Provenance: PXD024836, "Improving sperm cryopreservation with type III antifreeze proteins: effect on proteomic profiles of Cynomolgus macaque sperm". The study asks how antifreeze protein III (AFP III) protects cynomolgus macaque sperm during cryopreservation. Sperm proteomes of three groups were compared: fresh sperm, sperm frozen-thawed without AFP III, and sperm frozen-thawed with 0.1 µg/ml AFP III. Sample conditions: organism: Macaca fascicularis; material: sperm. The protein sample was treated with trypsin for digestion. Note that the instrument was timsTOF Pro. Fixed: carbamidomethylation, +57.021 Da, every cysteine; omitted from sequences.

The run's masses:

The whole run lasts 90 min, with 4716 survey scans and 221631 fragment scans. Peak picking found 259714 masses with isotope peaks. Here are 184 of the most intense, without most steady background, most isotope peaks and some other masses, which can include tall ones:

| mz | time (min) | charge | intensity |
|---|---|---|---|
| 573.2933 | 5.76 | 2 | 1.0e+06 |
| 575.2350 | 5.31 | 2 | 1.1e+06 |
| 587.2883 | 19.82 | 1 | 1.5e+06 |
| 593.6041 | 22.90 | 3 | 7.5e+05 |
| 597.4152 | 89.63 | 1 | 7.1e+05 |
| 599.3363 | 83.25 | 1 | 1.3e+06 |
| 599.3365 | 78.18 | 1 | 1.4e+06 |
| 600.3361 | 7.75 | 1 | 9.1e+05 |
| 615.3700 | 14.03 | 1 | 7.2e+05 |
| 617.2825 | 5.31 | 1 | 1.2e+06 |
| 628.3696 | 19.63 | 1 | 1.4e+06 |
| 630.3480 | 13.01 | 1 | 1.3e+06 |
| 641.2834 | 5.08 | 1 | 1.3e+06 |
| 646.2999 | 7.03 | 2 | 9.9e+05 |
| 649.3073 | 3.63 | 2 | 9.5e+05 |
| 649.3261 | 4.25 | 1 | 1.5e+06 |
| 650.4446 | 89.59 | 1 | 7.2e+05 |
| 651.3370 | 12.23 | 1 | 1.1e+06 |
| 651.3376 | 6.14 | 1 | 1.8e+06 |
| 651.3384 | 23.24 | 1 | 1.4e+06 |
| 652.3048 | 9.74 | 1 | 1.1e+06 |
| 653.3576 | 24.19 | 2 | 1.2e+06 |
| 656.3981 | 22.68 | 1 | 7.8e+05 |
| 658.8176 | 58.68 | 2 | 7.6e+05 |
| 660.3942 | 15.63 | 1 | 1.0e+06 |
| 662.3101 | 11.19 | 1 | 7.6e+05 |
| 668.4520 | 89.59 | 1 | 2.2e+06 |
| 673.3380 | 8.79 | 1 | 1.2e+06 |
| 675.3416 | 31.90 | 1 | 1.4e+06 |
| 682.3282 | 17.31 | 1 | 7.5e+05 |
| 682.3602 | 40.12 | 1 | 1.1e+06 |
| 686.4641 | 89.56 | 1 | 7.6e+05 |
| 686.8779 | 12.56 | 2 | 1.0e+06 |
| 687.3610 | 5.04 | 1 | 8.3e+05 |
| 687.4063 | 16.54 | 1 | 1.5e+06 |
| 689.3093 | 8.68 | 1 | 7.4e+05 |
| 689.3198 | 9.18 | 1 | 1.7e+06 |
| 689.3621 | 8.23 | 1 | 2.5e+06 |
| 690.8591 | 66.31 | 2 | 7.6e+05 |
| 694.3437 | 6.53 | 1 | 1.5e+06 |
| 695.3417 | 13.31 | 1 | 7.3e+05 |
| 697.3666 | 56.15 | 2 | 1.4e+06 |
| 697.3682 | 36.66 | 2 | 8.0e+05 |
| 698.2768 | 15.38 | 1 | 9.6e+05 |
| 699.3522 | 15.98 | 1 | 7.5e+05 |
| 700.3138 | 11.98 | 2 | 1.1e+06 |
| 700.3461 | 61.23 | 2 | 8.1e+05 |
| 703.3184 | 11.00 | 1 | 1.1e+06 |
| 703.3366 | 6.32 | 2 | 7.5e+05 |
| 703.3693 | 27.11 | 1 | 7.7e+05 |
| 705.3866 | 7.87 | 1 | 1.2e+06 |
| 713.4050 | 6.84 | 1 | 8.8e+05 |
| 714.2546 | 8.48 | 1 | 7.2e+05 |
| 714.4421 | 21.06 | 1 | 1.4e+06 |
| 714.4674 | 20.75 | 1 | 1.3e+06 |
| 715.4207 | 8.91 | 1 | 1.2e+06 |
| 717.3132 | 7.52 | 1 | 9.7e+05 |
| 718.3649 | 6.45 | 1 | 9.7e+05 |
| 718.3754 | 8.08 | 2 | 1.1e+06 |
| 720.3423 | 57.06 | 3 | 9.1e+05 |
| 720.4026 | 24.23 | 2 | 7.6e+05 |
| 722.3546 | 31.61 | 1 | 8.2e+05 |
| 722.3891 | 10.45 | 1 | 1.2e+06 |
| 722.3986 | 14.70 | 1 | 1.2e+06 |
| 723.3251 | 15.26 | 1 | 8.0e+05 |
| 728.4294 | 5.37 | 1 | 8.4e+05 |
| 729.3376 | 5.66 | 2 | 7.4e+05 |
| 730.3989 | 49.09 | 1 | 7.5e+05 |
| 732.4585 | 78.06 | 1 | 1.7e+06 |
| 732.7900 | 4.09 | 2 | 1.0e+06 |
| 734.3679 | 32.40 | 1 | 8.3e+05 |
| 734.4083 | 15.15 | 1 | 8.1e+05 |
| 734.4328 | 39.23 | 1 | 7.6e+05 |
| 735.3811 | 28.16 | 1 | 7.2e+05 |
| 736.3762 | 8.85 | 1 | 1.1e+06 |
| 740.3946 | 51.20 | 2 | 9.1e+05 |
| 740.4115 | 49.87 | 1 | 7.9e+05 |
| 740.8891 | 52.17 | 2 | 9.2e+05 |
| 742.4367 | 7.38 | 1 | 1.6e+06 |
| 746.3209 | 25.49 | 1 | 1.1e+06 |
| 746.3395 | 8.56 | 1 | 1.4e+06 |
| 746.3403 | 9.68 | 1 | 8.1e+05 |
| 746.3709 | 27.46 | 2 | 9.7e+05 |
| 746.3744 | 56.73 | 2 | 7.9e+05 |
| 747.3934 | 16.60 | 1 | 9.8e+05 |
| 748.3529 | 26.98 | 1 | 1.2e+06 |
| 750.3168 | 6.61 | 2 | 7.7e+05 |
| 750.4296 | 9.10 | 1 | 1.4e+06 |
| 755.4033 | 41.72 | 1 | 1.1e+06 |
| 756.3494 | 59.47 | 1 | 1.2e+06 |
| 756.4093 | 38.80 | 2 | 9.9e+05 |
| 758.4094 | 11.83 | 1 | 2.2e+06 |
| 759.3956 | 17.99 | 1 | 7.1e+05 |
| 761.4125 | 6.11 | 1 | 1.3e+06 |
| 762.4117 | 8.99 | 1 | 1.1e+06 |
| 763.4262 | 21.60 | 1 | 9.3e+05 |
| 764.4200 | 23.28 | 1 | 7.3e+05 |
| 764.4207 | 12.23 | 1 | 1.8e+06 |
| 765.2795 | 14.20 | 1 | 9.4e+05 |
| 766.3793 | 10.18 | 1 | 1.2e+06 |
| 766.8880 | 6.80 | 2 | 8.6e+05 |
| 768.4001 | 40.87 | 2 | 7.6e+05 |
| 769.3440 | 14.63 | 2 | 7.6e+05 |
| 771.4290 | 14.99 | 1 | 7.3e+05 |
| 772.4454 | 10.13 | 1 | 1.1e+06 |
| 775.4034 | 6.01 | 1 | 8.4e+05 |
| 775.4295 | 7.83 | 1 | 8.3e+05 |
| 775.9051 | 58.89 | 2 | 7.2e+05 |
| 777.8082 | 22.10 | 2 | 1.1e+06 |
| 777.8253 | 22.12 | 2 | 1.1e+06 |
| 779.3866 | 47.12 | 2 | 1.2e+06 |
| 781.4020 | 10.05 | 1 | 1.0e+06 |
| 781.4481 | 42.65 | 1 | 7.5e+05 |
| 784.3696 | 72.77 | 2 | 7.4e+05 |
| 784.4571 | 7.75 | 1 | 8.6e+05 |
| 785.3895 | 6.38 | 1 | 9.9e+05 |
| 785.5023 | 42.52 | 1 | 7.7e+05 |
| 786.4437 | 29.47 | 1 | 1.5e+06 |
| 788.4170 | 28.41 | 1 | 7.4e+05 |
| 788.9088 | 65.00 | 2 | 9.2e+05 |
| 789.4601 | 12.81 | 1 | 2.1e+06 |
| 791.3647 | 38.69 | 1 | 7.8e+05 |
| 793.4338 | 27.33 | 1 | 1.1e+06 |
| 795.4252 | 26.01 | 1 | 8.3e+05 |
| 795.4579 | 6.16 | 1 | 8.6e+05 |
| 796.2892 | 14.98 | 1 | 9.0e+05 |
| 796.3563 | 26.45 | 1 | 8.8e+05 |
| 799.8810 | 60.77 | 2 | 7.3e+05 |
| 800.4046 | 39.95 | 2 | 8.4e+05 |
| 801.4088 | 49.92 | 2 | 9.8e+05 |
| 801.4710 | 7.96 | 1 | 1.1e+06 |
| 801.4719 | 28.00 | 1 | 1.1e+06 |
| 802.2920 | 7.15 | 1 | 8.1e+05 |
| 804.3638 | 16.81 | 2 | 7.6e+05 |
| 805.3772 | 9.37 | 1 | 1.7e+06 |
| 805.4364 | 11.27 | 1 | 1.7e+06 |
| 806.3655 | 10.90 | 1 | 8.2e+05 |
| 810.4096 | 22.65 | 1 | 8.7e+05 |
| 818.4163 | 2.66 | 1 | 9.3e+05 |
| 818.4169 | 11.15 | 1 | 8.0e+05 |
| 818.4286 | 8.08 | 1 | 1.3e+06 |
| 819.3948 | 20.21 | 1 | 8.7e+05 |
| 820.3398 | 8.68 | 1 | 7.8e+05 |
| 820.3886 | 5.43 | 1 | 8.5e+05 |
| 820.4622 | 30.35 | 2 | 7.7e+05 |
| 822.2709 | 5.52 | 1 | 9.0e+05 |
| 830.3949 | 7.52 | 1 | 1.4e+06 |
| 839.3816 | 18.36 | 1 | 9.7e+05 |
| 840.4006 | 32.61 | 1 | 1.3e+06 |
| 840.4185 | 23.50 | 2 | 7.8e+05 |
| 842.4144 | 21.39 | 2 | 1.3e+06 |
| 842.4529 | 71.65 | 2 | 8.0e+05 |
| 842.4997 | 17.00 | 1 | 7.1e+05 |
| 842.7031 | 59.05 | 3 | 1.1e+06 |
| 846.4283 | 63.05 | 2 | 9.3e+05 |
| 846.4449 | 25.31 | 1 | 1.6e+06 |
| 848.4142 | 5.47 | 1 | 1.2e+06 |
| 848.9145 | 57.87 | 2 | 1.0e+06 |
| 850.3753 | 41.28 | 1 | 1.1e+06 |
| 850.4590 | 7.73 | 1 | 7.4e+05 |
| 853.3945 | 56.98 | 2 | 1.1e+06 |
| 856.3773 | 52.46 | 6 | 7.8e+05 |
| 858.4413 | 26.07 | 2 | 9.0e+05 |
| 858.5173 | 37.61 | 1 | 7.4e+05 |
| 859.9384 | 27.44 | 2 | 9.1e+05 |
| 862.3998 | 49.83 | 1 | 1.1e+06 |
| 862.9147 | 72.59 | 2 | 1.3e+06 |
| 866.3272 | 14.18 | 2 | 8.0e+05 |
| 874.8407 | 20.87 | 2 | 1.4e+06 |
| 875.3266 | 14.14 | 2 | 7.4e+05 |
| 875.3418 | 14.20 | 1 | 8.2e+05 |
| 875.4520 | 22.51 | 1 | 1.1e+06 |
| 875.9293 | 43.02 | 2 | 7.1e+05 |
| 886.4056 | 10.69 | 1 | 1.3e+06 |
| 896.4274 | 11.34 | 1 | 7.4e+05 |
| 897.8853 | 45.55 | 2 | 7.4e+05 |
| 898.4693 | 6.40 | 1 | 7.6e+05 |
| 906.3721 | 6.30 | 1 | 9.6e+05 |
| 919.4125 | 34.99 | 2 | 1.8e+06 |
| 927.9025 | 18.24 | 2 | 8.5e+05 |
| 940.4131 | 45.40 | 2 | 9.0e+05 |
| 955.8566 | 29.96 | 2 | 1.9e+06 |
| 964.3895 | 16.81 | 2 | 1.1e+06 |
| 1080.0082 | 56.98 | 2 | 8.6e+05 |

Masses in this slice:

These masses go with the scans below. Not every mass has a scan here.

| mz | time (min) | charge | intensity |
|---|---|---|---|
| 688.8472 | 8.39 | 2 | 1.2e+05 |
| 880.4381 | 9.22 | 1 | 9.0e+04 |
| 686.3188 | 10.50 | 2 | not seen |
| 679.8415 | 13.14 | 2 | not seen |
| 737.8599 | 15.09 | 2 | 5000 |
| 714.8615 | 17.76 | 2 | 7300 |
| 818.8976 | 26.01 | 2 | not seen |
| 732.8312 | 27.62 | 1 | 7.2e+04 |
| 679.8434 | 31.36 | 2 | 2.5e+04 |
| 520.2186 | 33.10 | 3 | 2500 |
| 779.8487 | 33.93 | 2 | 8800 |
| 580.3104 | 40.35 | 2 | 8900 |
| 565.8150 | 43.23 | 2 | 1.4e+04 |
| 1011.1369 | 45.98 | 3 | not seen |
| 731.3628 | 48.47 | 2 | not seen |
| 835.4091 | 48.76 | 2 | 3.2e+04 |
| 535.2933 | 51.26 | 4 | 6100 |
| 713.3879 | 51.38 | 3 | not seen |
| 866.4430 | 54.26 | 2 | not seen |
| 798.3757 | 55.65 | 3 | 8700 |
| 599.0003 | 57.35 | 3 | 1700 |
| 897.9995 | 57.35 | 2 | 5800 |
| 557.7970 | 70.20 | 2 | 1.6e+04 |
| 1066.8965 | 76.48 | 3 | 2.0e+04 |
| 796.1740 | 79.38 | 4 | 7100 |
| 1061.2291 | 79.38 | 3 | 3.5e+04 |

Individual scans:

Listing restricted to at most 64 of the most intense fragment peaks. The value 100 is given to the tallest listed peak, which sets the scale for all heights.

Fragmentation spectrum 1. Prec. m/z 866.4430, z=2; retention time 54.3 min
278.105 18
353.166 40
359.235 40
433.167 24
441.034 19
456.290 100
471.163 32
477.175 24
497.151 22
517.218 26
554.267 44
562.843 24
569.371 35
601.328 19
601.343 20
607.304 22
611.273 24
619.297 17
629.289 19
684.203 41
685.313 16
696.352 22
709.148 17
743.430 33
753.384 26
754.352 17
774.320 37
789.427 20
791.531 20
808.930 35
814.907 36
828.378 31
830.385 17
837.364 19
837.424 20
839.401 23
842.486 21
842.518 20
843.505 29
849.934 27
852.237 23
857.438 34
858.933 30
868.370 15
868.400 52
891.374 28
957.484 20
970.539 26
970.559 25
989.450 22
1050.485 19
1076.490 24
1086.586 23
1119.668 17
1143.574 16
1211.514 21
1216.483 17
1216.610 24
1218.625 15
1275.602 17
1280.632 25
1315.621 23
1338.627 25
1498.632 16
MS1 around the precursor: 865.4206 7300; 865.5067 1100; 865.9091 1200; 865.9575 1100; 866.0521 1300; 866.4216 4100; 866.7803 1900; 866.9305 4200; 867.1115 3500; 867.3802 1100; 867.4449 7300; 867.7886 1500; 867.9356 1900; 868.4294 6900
What each peak is: 359.235 y3 | 456.290 y4 | 569.371 y5 | 629.289 b6-H2O | 743.430 y7 | 842.518 y8 | 857.438 prec-H2O²⁺ | 970.559 y9 | 989.450 b9 | 1076.490 b10 | 1216.610 y11
Peptide call: EATLTMDQVSSLPALR - 90%

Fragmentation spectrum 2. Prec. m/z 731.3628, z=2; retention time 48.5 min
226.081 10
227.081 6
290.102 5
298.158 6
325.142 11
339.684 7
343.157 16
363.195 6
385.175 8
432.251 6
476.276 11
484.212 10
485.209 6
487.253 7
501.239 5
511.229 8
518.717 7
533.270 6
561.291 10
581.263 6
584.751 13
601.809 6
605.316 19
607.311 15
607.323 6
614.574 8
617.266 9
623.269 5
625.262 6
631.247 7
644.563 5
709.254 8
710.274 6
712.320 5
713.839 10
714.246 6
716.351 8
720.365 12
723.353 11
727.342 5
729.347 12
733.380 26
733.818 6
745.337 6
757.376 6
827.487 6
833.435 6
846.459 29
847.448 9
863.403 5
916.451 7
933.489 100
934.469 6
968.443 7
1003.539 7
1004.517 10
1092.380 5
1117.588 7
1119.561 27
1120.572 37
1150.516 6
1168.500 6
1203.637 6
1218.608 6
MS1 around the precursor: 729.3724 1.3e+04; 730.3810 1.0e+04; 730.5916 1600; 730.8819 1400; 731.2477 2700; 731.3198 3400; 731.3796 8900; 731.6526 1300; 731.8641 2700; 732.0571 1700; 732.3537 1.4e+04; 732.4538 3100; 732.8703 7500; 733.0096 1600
What each peak is: 226.081 b2-H2O | 343.157 b3 | 363.195 y3 | 476.276 y4 | 511.229 b4-H2O | 605.316 y5 | 712.320 b6-NH3 | 716.351 y6-NH3 | 729.347 b6 | 733.380 y6 | 846.459 y7 | 933.489 y8 | 968.443 b8-H2O | 1119.561 y9 | 1120.572 y9+i
Peptide call: ENVWSLQEITSR - 99%

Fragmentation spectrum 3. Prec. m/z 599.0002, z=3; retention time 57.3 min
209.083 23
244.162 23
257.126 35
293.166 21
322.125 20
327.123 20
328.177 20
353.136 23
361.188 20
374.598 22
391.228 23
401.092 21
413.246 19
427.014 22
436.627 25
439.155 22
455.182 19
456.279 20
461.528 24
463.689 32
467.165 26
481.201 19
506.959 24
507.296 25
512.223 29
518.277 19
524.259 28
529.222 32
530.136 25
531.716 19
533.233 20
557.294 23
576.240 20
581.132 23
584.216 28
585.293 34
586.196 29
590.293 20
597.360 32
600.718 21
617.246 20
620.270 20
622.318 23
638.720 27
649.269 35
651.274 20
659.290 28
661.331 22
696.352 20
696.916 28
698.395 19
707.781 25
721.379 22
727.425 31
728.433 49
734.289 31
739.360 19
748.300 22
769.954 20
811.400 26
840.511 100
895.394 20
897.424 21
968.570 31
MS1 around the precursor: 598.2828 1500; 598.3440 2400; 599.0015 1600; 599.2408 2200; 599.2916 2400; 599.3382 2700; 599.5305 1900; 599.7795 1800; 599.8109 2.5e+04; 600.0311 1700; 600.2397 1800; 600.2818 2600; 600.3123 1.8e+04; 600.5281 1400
What each peak is: 244.162 y2 | 327.123 b3-NH3 | 455.182 b4-NH3 | 557.294 a5 | 585.293 b5 | 590.293 b10-H2O²⁺ | 727.425 y7 | 739.360 b6-NH3 | 840.511 y8 | 968.570 y9
Peptide call: TNQQLK[Carbamyl]AQLEGIIAPK - 40%; other - 60%

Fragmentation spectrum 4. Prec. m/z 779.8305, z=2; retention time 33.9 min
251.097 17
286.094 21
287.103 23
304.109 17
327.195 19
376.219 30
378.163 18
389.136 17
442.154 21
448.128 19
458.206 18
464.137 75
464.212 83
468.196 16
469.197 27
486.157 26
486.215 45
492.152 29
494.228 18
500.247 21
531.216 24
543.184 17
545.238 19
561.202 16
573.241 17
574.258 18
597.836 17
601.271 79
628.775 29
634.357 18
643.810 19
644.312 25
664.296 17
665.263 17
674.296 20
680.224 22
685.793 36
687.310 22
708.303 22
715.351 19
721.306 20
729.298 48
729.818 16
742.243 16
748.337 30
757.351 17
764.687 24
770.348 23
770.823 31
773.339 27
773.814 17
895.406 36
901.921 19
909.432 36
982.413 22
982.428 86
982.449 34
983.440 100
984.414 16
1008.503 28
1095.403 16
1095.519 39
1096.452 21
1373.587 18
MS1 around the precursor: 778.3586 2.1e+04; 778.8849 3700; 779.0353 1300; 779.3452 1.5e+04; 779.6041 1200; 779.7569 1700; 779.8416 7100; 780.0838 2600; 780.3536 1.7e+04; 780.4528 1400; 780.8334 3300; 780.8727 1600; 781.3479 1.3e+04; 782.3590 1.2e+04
What each peak is: 304.109 b3 | 464.137 b4 | 464.212 y4 | 601.271 y5 | 685.793 y11²⁺ | 729.298 y12²⁺ | 748.337 y6 | 770.823 prec-H2O²⁺ | 895.406 y7 | 982.449 y8 | 1095.519 y9
Peptide call: TSDCISFFHGMEK - 99%

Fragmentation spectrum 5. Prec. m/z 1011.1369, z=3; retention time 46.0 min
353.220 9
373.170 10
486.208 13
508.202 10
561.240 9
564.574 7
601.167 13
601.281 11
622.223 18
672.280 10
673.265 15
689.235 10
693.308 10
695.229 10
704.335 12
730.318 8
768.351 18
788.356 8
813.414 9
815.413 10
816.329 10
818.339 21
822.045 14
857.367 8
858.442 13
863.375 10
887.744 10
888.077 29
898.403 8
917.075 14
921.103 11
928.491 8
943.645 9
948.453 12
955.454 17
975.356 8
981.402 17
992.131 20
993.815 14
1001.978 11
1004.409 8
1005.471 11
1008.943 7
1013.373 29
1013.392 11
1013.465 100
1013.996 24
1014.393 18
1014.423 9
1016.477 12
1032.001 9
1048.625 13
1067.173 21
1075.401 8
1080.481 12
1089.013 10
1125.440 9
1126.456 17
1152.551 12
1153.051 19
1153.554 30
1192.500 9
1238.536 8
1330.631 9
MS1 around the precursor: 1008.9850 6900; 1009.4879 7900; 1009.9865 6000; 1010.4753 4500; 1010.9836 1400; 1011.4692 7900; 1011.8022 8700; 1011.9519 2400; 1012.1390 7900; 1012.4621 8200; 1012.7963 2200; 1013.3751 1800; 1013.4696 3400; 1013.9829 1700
What each peak is: no ion series assigned
Peptide call: no confident match

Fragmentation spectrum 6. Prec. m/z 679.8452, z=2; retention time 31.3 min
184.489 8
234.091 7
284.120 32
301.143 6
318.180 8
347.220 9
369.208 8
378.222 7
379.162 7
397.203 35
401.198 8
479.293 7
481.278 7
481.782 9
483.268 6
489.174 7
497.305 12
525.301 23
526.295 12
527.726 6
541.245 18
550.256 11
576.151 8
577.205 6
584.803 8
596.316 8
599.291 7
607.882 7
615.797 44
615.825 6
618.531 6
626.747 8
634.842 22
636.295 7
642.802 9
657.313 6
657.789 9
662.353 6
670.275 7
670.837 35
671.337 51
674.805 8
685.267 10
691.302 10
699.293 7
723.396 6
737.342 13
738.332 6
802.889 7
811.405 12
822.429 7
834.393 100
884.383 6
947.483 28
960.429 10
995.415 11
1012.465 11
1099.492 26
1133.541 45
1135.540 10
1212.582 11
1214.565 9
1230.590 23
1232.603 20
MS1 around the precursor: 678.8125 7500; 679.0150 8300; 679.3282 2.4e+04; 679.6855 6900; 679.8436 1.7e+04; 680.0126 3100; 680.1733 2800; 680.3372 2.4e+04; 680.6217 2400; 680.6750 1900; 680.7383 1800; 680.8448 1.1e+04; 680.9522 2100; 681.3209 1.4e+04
What each peak is: 284.120 int(PGE) | 397.203 int(PGEL) | 497.305 a5 | 525.301 b5 | 541.245 b10-H2O²⁺ | 550.256 b10²⁺ | 615.797 y11²⁺ | 636.295 y5 | 670.837 prec-H2O²⁺ | 671.337 prec-NH3²⁺ | 723.396 b7 | 737.342 y6 | 834.393 y7 | 947.483 y8 | 1012.465 b9 | 1099.492 b10 | 1133.541 y10 | 1212.582 b11 | 1230.590 y11
Peptide call: KPGELPTCESLK - 99%

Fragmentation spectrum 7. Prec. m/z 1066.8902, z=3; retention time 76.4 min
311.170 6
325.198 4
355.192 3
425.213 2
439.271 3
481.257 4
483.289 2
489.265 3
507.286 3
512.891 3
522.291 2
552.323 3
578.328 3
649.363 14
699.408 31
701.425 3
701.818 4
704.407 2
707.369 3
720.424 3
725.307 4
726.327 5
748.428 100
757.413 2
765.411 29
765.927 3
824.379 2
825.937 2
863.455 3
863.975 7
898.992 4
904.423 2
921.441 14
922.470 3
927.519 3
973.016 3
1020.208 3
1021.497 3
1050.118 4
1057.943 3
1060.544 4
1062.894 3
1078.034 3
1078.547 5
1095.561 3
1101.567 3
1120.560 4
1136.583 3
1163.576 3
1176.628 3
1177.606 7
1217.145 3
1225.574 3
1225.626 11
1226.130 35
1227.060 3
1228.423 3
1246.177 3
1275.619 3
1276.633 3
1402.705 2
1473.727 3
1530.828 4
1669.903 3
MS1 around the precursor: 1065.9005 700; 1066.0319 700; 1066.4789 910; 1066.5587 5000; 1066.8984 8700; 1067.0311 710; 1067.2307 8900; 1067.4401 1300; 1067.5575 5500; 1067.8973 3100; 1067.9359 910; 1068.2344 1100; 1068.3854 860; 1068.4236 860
What each peak is: no ion series assigned
Peptide call: unknown

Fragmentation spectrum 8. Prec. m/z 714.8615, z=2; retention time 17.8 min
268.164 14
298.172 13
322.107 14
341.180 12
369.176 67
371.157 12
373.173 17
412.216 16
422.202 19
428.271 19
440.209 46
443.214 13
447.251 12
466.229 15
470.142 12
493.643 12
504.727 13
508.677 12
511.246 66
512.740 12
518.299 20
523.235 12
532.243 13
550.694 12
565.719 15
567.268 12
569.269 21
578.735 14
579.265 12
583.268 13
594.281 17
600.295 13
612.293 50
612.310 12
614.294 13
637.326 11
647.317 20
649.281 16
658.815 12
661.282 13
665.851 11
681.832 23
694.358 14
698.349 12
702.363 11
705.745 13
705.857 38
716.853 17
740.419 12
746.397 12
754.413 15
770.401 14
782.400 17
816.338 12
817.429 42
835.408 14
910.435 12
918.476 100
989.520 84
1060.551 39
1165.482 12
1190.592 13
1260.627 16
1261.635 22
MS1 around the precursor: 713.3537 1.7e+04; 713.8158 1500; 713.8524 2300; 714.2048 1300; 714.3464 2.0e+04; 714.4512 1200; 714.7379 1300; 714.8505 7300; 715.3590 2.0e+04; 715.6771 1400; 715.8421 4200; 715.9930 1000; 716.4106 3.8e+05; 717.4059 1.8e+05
What each peak is: 341.180 a4 | 369.176 b4 | 412.216 a5 | 422.202 b5-H2O | 440.209 b5 | 447.251 y4 | 511.246 b6 | 594.281 b7-H2O | 612.293 b7 | 705.857 prec-H2O²⁺ | 746.397 y7 | 782.400 b9 | 817.429 y8 | 918.476 y9 | 989.520 y10 | 1060.551 y11 | 1260.627 y13 | 1261.635 y13+i
Peptide call: PAAEAATAVAENSVK - 99%

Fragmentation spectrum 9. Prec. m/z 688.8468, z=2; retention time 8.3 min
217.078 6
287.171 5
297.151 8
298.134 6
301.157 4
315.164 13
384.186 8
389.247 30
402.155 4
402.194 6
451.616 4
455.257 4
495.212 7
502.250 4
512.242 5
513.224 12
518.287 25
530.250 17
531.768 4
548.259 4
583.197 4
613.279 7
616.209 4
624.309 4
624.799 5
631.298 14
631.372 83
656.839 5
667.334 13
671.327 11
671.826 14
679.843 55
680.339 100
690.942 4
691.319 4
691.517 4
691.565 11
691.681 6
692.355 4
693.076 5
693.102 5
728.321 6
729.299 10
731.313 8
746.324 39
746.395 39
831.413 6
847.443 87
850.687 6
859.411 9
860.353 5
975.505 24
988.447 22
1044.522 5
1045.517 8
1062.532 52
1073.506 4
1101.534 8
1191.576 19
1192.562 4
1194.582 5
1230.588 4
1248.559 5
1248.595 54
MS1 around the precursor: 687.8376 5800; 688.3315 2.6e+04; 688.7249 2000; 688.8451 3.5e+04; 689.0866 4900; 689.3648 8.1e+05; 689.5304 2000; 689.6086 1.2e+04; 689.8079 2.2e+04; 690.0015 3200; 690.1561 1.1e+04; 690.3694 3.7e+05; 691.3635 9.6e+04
What each peak is: 217.078 int(ES) | 287.171 a3 | 297.151 b3-H2O | 298.134 b3-NH3 | 315.164 b3 | 384.186 b4-H2O | 389.247 y3 | 402.155 int(GESQ) | 402.194 b4 | 512.242 b5-H2O | 513.224 b5-NH3 | 518.287 y4 | 530.250 b5 | 531.768 y9²⁺ | 624.799 y11²⁺ | 631.298 b6 | 631.372 y5 | 679.843 prec-H2O²⁺ | 680.339 prec-NH3²⁺ | 728.321 b7-H2O | 729.299 b7-NH3 | 746.324 b7 | 746.395 y6 | 831.413 a8 | 847.443 y7 | 859.411 b8 | 975.505 y8 | 988.447 b9 | 1044.522 y9-H2O | 1045.517 y9-NH3 | 1062.532 y9 | 1101.534 b10 | 1191.576 y10 | 1230.588 y11-H2O | 1248.595 y11
Peptide call: KGESQTDIEITR - 99%

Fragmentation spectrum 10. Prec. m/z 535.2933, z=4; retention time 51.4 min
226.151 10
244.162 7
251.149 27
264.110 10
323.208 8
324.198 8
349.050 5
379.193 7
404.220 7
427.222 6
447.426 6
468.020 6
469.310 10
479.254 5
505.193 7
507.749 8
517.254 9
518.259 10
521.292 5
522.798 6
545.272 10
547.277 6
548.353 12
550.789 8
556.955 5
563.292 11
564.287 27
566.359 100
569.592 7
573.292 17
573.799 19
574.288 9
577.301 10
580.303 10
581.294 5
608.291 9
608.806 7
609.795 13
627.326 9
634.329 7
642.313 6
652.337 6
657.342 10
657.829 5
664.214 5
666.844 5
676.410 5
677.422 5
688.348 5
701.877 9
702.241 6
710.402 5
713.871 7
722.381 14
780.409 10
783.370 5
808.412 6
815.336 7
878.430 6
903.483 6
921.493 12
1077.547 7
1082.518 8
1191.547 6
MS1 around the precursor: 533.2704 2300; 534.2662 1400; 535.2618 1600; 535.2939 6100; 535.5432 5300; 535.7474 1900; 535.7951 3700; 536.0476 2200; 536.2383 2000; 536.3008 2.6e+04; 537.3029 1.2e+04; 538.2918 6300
What each peak is: 226.151 y2-H2O | 244.162 y2 | 251.149 b2 | 469.310 y4 | 479.254 b4 | 564.287 b10-H2O²⁺ | 566.359 y5 | 573.292 b10²⁺ | 573.799 b10²⁺+i | 580.303 a5 | 608.291 b5 | 713.871 b12-H2O²⁺ | 903.483 b8-H2O | 921.493 b8
Peptide call: LHIDEILSHSWLQPPKPK - 90%

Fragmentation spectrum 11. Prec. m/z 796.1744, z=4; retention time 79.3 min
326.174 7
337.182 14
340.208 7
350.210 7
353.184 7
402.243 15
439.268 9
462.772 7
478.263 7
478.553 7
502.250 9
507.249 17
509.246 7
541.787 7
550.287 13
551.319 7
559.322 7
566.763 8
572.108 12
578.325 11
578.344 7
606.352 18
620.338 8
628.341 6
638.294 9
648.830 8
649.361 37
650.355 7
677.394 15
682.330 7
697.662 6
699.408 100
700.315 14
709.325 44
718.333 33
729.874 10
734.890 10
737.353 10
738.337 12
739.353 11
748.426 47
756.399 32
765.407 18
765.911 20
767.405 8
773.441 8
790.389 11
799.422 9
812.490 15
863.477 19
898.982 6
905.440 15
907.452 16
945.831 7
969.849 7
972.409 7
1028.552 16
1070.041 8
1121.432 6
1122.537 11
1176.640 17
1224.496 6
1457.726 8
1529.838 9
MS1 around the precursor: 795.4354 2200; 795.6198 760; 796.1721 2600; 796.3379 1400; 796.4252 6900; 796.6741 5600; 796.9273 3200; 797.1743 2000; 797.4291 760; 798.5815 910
What each peak is: 337.182 int(APAP) | 350.210 y6²⁺ | 402.243 y3 | 507.249 int(PPTGPG) | 550.287 b7 | 649.361 b8 | 699.408 y6 | 748.426 b9 | 756.399 y14-H2O²⁺ | 765.407 y14²⁺ | 765.911 y14²⁺+i | 812.490 y7 | 863.477 y16²⁺ | 898.982 y17²⁺ | 1028.552 y9 | 1070.041 y21²⁺ | 1529.838 y14
Peptide call: AAPAPAAVVPPTGPGMAPVPTGVFTDIPISNIR - 90%

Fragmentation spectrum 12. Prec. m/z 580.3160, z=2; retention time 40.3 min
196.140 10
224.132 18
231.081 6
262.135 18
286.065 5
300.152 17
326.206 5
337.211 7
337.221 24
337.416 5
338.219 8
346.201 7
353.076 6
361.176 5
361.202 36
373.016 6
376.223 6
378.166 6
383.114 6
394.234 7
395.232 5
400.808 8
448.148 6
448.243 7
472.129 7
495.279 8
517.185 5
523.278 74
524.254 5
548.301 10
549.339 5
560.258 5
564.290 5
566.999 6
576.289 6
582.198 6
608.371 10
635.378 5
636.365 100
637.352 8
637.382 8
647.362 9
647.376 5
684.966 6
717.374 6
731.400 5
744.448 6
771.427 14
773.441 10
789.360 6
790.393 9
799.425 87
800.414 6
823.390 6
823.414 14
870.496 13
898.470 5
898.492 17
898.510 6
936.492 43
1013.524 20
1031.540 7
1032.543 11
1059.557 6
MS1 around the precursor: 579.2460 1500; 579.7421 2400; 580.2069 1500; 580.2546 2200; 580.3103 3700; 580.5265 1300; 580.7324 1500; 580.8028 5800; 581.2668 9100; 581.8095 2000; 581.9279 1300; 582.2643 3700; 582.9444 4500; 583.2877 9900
What each peak is: no ion series assigned
Peptide call: unassigned

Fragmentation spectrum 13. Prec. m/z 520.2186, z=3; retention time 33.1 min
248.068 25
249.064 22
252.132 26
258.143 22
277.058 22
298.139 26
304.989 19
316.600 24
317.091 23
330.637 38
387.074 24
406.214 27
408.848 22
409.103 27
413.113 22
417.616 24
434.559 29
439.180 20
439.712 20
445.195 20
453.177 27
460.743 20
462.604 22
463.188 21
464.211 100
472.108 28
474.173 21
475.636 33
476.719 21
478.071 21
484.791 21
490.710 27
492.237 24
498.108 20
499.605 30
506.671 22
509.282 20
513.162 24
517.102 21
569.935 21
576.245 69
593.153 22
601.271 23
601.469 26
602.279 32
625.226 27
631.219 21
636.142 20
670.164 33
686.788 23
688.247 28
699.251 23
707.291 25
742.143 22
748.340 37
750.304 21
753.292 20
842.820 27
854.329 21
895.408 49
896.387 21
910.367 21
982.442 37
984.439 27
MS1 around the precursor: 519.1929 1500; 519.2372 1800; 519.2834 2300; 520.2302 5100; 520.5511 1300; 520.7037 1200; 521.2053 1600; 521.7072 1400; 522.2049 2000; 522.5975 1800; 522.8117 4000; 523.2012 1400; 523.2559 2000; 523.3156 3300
Same neutral mass as scan 4, in a different charge state. Recurring here: scan 4's y4, y5, y6, y7 and y8.
What each peak is: 258.143 y2-H2O | 464.211 y4 | 601.271 y5 | 748.340 y6 | 895.408 y7 | 982.442 y8
Peptide call: TSDCISFFHGMEK - 90%

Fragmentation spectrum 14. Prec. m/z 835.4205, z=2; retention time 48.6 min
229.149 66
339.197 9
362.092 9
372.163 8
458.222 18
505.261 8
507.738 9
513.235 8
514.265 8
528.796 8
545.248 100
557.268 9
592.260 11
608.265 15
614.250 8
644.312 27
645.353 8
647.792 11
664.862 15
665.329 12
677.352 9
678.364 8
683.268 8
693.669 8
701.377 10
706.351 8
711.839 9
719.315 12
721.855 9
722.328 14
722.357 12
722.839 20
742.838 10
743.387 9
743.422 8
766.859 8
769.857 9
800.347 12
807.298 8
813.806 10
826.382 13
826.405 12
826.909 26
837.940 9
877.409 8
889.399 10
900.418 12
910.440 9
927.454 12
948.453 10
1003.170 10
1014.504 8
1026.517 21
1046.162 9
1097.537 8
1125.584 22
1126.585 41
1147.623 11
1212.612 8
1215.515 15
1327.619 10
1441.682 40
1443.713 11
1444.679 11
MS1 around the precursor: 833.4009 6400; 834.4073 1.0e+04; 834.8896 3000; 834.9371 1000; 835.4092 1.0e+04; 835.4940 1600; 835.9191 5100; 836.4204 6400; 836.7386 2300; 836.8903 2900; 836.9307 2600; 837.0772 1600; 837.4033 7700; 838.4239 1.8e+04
What each peak is: 229.149 y2 | 458.222 y5 | 545.248 y6 | 614.250 int(PDHTY) | 644.312 y7 | 677.352 b6 | 722.328 y14²⁺ | 743.387 y8 | 769.857 b15²⁺ | 826.405 prec-H2O²⁺ | 826.909 prec-NH3²⁺ | 927.454 b8 | 1026.517 b9 | 1125.584 b10 | 1212.612 b11 | 1441.682 b14
Peptide call: LLPDHTYSVVSGGDPL - 90%

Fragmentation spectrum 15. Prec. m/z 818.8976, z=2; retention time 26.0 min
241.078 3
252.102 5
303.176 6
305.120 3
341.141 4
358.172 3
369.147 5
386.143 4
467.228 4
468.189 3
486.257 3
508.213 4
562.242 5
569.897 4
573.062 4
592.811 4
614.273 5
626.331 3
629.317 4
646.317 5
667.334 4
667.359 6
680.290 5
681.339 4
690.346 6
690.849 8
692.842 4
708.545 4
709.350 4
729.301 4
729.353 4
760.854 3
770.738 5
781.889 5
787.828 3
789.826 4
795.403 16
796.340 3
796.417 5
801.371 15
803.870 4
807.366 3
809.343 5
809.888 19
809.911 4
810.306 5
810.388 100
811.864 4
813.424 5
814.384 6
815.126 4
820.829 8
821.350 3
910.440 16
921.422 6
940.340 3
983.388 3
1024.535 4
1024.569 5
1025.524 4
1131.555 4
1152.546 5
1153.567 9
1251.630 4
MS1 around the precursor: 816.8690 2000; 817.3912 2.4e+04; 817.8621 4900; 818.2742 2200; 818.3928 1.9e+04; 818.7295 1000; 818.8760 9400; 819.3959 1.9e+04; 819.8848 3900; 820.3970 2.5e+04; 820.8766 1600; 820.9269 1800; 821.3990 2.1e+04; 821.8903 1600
What each peak is: 241.078 b2-NH3 | 303.176 y2 | 358.172 a3 | 614.273 b5 | 667.359 y5 | 681.339 y11-H2O²⁺ | 690.346 y11²⁺ | 690.849 y11²⁺+i | 709.350 b6-H2O | 809.888 prec-H2O²⁺ | 810.388 prec-NH3²⁺ | 910.440 y7 | 1251.630 y10
Peptide call: QEQVELDQNHLQR - 99%

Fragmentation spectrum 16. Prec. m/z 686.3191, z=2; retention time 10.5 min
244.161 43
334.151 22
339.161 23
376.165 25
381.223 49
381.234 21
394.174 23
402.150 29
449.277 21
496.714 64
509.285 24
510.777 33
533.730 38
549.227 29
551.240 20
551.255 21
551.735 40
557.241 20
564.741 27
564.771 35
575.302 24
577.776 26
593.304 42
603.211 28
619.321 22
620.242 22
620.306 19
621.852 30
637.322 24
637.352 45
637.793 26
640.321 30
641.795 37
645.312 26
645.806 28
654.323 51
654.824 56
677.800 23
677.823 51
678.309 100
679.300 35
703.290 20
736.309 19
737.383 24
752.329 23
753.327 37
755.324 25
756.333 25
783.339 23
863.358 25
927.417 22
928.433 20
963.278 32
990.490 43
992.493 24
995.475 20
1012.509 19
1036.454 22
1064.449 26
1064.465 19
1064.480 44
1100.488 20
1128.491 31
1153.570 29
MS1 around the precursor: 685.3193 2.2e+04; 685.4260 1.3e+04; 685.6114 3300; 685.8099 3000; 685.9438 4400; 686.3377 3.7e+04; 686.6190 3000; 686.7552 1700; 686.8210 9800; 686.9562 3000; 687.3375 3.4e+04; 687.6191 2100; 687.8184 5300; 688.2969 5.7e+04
What each peak is: 244.161 y2 | 381.223 y3 | 509.285 y4 | 564.741 b10²⁺ | 620.306 y5-NH3 | 637.352 y5 | 637.793 y11²⁺ | 654.323 prec-CH4SO²⁺ | 654.824 prec-CH4SO²⁺+i | 677.823 prec-NH3²⁺ | 863.358 b8 | 1064.480 b10-CH4SO | 1100.488 a10 | 1128.491 b10 | 1153.570 y10-CH4SO
Peptide call: PGYGM[Oxidation]NVQQHPK - 50%; other - 50%

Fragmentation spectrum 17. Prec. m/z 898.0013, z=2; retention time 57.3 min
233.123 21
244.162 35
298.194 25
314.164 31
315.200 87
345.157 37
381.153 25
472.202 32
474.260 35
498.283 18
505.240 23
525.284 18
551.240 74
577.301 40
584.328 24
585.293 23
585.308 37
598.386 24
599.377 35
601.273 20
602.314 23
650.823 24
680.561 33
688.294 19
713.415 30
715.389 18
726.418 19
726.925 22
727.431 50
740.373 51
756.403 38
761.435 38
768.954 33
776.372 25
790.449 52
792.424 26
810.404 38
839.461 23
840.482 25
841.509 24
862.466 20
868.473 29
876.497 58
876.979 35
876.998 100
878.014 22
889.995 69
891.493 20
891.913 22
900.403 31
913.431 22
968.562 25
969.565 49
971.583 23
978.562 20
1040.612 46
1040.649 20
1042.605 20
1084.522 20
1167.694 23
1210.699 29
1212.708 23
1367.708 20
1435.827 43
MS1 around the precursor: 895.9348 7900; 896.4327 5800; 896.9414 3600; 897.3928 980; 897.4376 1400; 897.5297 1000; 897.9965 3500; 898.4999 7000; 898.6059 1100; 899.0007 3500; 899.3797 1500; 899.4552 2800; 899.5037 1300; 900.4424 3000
What each peak is: 244.162 y2 | 315.200 y3 | 472.202 b4 | 585.293 b5 | 598.386 y6 | 726.418 y13²⁺ | 726.925 y13²⁺+i | 727.431 y7 | 756.403 b6 | 790.449 y14²⁺ | 810.404 b7-NH3 | 968.562 y9 | 1210.699 y11 | 1367.708 b12
Peptide call: TNQQLK[Carbamyl]AQLEGIIAPK - 90%

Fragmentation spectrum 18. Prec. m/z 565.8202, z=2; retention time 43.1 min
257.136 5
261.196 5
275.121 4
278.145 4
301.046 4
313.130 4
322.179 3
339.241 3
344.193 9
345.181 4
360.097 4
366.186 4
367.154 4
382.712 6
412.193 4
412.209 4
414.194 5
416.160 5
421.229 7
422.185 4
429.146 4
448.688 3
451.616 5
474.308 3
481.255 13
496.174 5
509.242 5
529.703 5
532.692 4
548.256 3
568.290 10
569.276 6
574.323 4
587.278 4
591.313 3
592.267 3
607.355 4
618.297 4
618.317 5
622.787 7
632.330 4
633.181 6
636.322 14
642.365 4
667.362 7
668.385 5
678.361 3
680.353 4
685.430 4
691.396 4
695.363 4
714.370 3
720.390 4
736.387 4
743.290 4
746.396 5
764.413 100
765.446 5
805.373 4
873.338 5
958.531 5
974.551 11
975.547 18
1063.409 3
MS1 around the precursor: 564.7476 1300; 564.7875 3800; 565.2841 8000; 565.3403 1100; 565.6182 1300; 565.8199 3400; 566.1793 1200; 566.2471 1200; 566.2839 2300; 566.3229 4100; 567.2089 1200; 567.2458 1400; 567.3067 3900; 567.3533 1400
What each peak is: 344.193 int(PVF) | 382.712 y6²⁺ | 421.229 y3 | 481.255 int(PVFH) | 568.290 y4 | 667.362 y5 | 764.413 y6 | 974.551 y8
Peptide call: GVPIPVFHHK - 99%

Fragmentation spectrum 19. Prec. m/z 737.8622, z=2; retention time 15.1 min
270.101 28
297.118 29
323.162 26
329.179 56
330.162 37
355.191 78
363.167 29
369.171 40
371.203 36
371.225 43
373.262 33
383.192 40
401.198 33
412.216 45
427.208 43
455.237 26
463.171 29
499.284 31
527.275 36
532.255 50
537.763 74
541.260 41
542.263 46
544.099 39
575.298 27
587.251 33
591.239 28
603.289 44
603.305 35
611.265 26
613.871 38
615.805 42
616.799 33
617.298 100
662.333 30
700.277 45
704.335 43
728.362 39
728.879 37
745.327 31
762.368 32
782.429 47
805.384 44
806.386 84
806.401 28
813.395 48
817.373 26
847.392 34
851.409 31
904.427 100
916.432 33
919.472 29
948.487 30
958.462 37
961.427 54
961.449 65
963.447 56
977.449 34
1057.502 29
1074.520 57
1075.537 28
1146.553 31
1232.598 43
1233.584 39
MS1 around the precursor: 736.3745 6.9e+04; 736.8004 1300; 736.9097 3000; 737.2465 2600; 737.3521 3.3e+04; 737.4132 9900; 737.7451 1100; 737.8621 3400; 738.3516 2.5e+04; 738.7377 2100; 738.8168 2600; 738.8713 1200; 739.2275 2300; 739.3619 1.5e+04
What each peak is: 329.179 int(SAIG) | 330.162 b3 | 371.203 y3 | 383.192 b4-H2O | 401.198 b4 | 537.763 y10²⁺ | 616.799 y12²⁺ | 662.333 y5 | 813.395 b9 | 847.392 y7 | 904.427 y8 | 958.462 b10-H2O | 961.449 y9 | 1057.502 y10-NH3 | 1074.520 y10 | 1232.598 y12
Peptide call: IESAIGGNAYQHSK - 99%

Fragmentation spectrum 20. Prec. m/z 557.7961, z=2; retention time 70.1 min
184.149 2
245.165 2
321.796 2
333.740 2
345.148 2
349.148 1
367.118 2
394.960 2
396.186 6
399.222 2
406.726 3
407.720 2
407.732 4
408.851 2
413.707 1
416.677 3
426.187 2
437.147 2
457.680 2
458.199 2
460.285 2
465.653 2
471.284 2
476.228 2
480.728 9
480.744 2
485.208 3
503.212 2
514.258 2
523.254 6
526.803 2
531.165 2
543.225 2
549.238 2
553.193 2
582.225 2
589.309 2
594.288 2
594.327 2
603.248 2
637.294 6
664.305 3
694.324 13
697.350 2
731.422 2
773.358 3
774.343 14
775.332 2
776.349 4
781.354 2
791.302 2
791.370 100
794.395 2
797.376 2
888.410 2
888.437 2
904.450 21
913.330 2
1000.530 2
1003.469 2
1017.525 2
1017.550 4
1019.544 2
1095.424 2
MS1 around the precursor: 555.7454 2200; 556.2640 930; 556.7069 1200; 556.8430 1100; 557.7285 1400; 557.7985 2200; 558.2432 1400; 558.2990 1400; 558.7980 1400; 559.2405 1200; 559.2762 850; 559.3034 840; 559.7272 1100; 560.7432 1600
What each peak is: 349.148 int(NSF) | 396.186 y7²⁺ | 460.285 b5-H2O | 523.254 y4 | 637.294 y5 | 694.324 y6 | 773.358 y7-H2O | 774.343 y7-NH3 | 791.370 y7 | 904.450 y8 | 1017.550 y9
Peptide call: PLLPGNSFNR - 99%

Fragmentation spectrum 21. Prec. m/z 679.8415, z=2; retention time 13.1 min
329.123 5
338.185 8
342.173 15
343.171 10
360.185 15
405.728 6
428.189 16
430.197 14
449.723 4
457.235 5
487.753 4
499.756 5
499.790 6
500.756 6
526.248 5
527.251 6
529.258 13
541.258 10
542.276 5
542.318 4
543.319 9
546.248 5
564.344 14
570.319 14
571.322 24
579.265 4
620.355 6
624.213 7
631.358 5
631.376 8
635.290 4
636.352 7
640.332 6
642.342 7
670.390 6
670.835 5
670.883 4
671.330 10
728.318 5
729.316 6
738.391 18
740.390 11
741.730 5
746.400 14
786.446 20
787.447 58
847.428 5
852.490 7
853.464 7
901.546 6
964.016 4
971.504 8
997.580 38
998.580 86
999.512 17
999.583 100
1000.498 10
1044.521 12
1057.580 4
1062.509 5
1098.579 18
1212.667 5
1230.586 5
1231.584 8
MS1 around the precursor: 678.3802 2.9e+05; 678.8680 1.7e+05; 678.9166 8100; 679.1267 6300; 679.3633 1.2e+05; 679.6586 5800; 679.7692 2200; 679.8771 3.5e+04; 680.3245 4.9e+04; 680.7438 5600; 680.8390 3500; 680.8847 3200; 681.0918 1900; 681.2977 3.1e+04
What each peak is: 542.276 b10²⁺ | 631.376 y5 | 670.835 prec-H2O²⁺ | 671.330 prec-NH3²⁺ | 728.318 b7 | 746.400 y6 | 1044.521 y9 | 1230.586 y11
Peptide call: KGESQT[Dehydrated]DIEITR - 20%; KGES[Dehydrated]QTDIEITR - 15%; other - 65%
The peaks do not settle the modification site.

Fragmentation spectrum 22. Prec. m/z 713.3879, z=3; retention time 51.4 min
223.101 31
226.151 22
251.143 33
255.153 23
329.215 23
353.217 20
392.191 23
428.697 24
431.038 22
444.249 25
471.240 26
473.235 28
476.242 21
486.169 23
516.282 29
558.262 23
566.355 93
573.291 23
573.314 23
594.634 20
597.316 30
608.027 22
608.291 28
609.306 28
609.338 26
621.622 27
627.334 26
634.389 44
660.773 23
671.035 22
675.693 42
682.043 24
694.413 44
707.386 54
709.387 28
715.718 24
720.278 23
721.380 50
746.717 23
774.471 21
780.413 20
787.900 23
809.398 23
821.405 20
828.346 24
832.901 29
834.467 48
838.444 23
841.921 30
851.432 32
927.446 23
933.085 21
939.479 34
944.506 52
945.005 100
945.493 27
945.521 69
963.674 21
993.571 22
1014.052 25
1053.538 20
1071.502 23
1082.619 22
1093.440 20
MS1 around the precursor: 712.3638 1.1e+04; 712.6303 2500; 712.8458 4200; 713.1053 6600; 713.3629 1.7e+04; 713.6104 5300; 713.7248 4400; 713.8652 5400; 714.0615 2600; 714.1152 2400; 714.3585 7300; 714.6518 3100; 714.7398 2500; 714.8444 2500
Same neutral mass as scan 10, at another charge and at about the same time. Shared peaks include that scan's b2, b5, b10²⁺ and y5.
What each peak is: 226.151 y2-H2O | 251.143 b2 | 471.240 int(IDEI) | 566.355 y5 | 573.291 b10²⁺ | 608.291 b5 | 609.338 y10²⁺ | 675.693 y17³⁺ | 694.413 y6 | 707.386 prec-H2O³⁺ | 709.387 y12²⁺ | 721.380 b6 | 834.467 b7 | 939.479 b16-NH3²⁺ | 944.506 y16²⁺ | 945.005 y16²⁺+i | 993.571 y8
Peptide call: LHIDEILSHSWLQPPKPK - 90%

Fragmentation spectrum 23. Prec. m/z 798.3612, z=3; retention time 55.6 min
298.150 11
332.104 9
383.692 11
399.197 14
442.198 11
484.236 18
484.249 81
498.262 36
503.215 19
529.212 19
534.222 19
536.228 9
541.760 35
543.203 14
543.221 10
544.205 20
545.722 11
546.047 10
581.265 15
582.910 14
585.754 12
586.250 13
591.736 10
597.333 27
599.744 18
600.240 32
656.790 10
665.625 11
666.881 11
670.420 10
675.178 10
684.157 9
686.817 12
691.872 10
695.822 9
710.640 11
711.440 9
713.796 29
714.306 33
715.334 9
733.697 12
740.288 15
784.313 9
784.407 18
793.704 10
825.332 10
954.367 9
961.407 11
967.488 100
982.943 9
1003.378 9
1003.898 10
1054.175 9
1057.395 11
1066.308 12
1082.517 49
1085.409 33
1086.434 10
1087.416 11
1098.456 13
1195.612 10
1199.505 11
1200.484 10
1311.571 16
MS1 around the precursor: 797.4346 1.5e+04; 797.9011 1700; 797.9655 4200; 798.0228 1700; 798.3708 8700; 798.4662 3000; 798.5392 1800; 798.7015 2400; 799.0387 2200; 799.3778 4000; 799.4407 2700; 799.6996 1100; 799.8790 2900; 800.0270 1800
What each peak is: 298.150 y3 | 399.197 y4 | 484.249 y9²⁺ | 498.262 y5 | 541.760 y10²⁺ | 543.203 b10²⁺ | 597.333 y6 | 599.744 b11²⁺ | 713.796 b13²⁺ | 740.288 b6 | 967.488 y9 | 1082.517 y10 | 1085.409 b10 | 1195.612 y11 | 1311.571 b12
Peptide call: MENEHVCGGALIDPSWVVTAAH - 90%

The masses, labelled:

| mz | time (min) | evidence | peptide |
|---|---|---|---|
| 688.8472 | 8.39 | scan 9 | KGESQTDIEITR |
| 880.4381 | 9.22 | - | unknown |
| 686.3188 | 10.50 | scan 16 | PGYGM[Oxidation]NVQQHPK (only a guess) |
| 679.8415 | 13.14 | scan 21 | KGESQT[Dehydrated]DIEITR (only a guess) |
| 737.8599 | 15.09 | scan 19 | IESAIGGNAYQHSK |
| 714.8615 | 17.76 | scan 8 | PAAEAATAVAENSVK |
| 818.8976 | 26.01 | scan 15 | QEQVELDQNHLQR |
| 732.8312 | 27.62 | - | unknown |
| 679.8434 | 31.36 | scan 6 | KPGELPTCESLK |
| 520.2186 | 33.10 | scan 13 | TSDCISFFHGMEK |
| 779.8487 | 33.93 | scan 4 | TSDCISFFHGMEK |
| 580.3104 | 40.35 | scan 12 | unknown |
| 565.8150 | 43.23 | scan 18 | GVPIPVFHHK |
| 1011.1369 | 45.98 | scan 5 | unknown |
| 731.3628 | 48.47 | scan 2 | ENVWSLQEITSR |
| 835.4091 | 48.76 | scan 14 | LLPDHTYSVVSGGDPL |
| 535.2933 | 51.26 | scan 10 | LHIDEILSHSWLQPPKPK |
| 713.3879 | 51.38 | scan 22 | LHIDEILSHSWLQPPKPK |
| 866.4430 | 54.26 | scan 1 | EATLTMDQVSSLPALR |
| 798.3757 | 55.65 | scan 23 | MENEHVCGGALIDPSWVVTAAH |
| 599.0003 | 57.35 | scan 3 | TNQQLK[Carbamyl]AQLEGIIAPK (only a guess) |
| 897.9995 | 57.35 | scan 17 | TNQQLK[Carbamyl]AQLEGIIAPK |
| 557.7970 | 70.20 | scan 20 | PLLPGNSFNR |
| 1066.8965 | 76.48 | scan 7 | unknown |
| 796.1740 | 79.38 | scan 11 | AAPAPAAVVPPTGPGMAPVPTGVFTDIPISNIR |
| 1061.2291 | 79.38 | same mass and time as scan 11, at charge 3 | AAPAPAAVVPPTGPGMAPVPTGVFTDIPISNIR |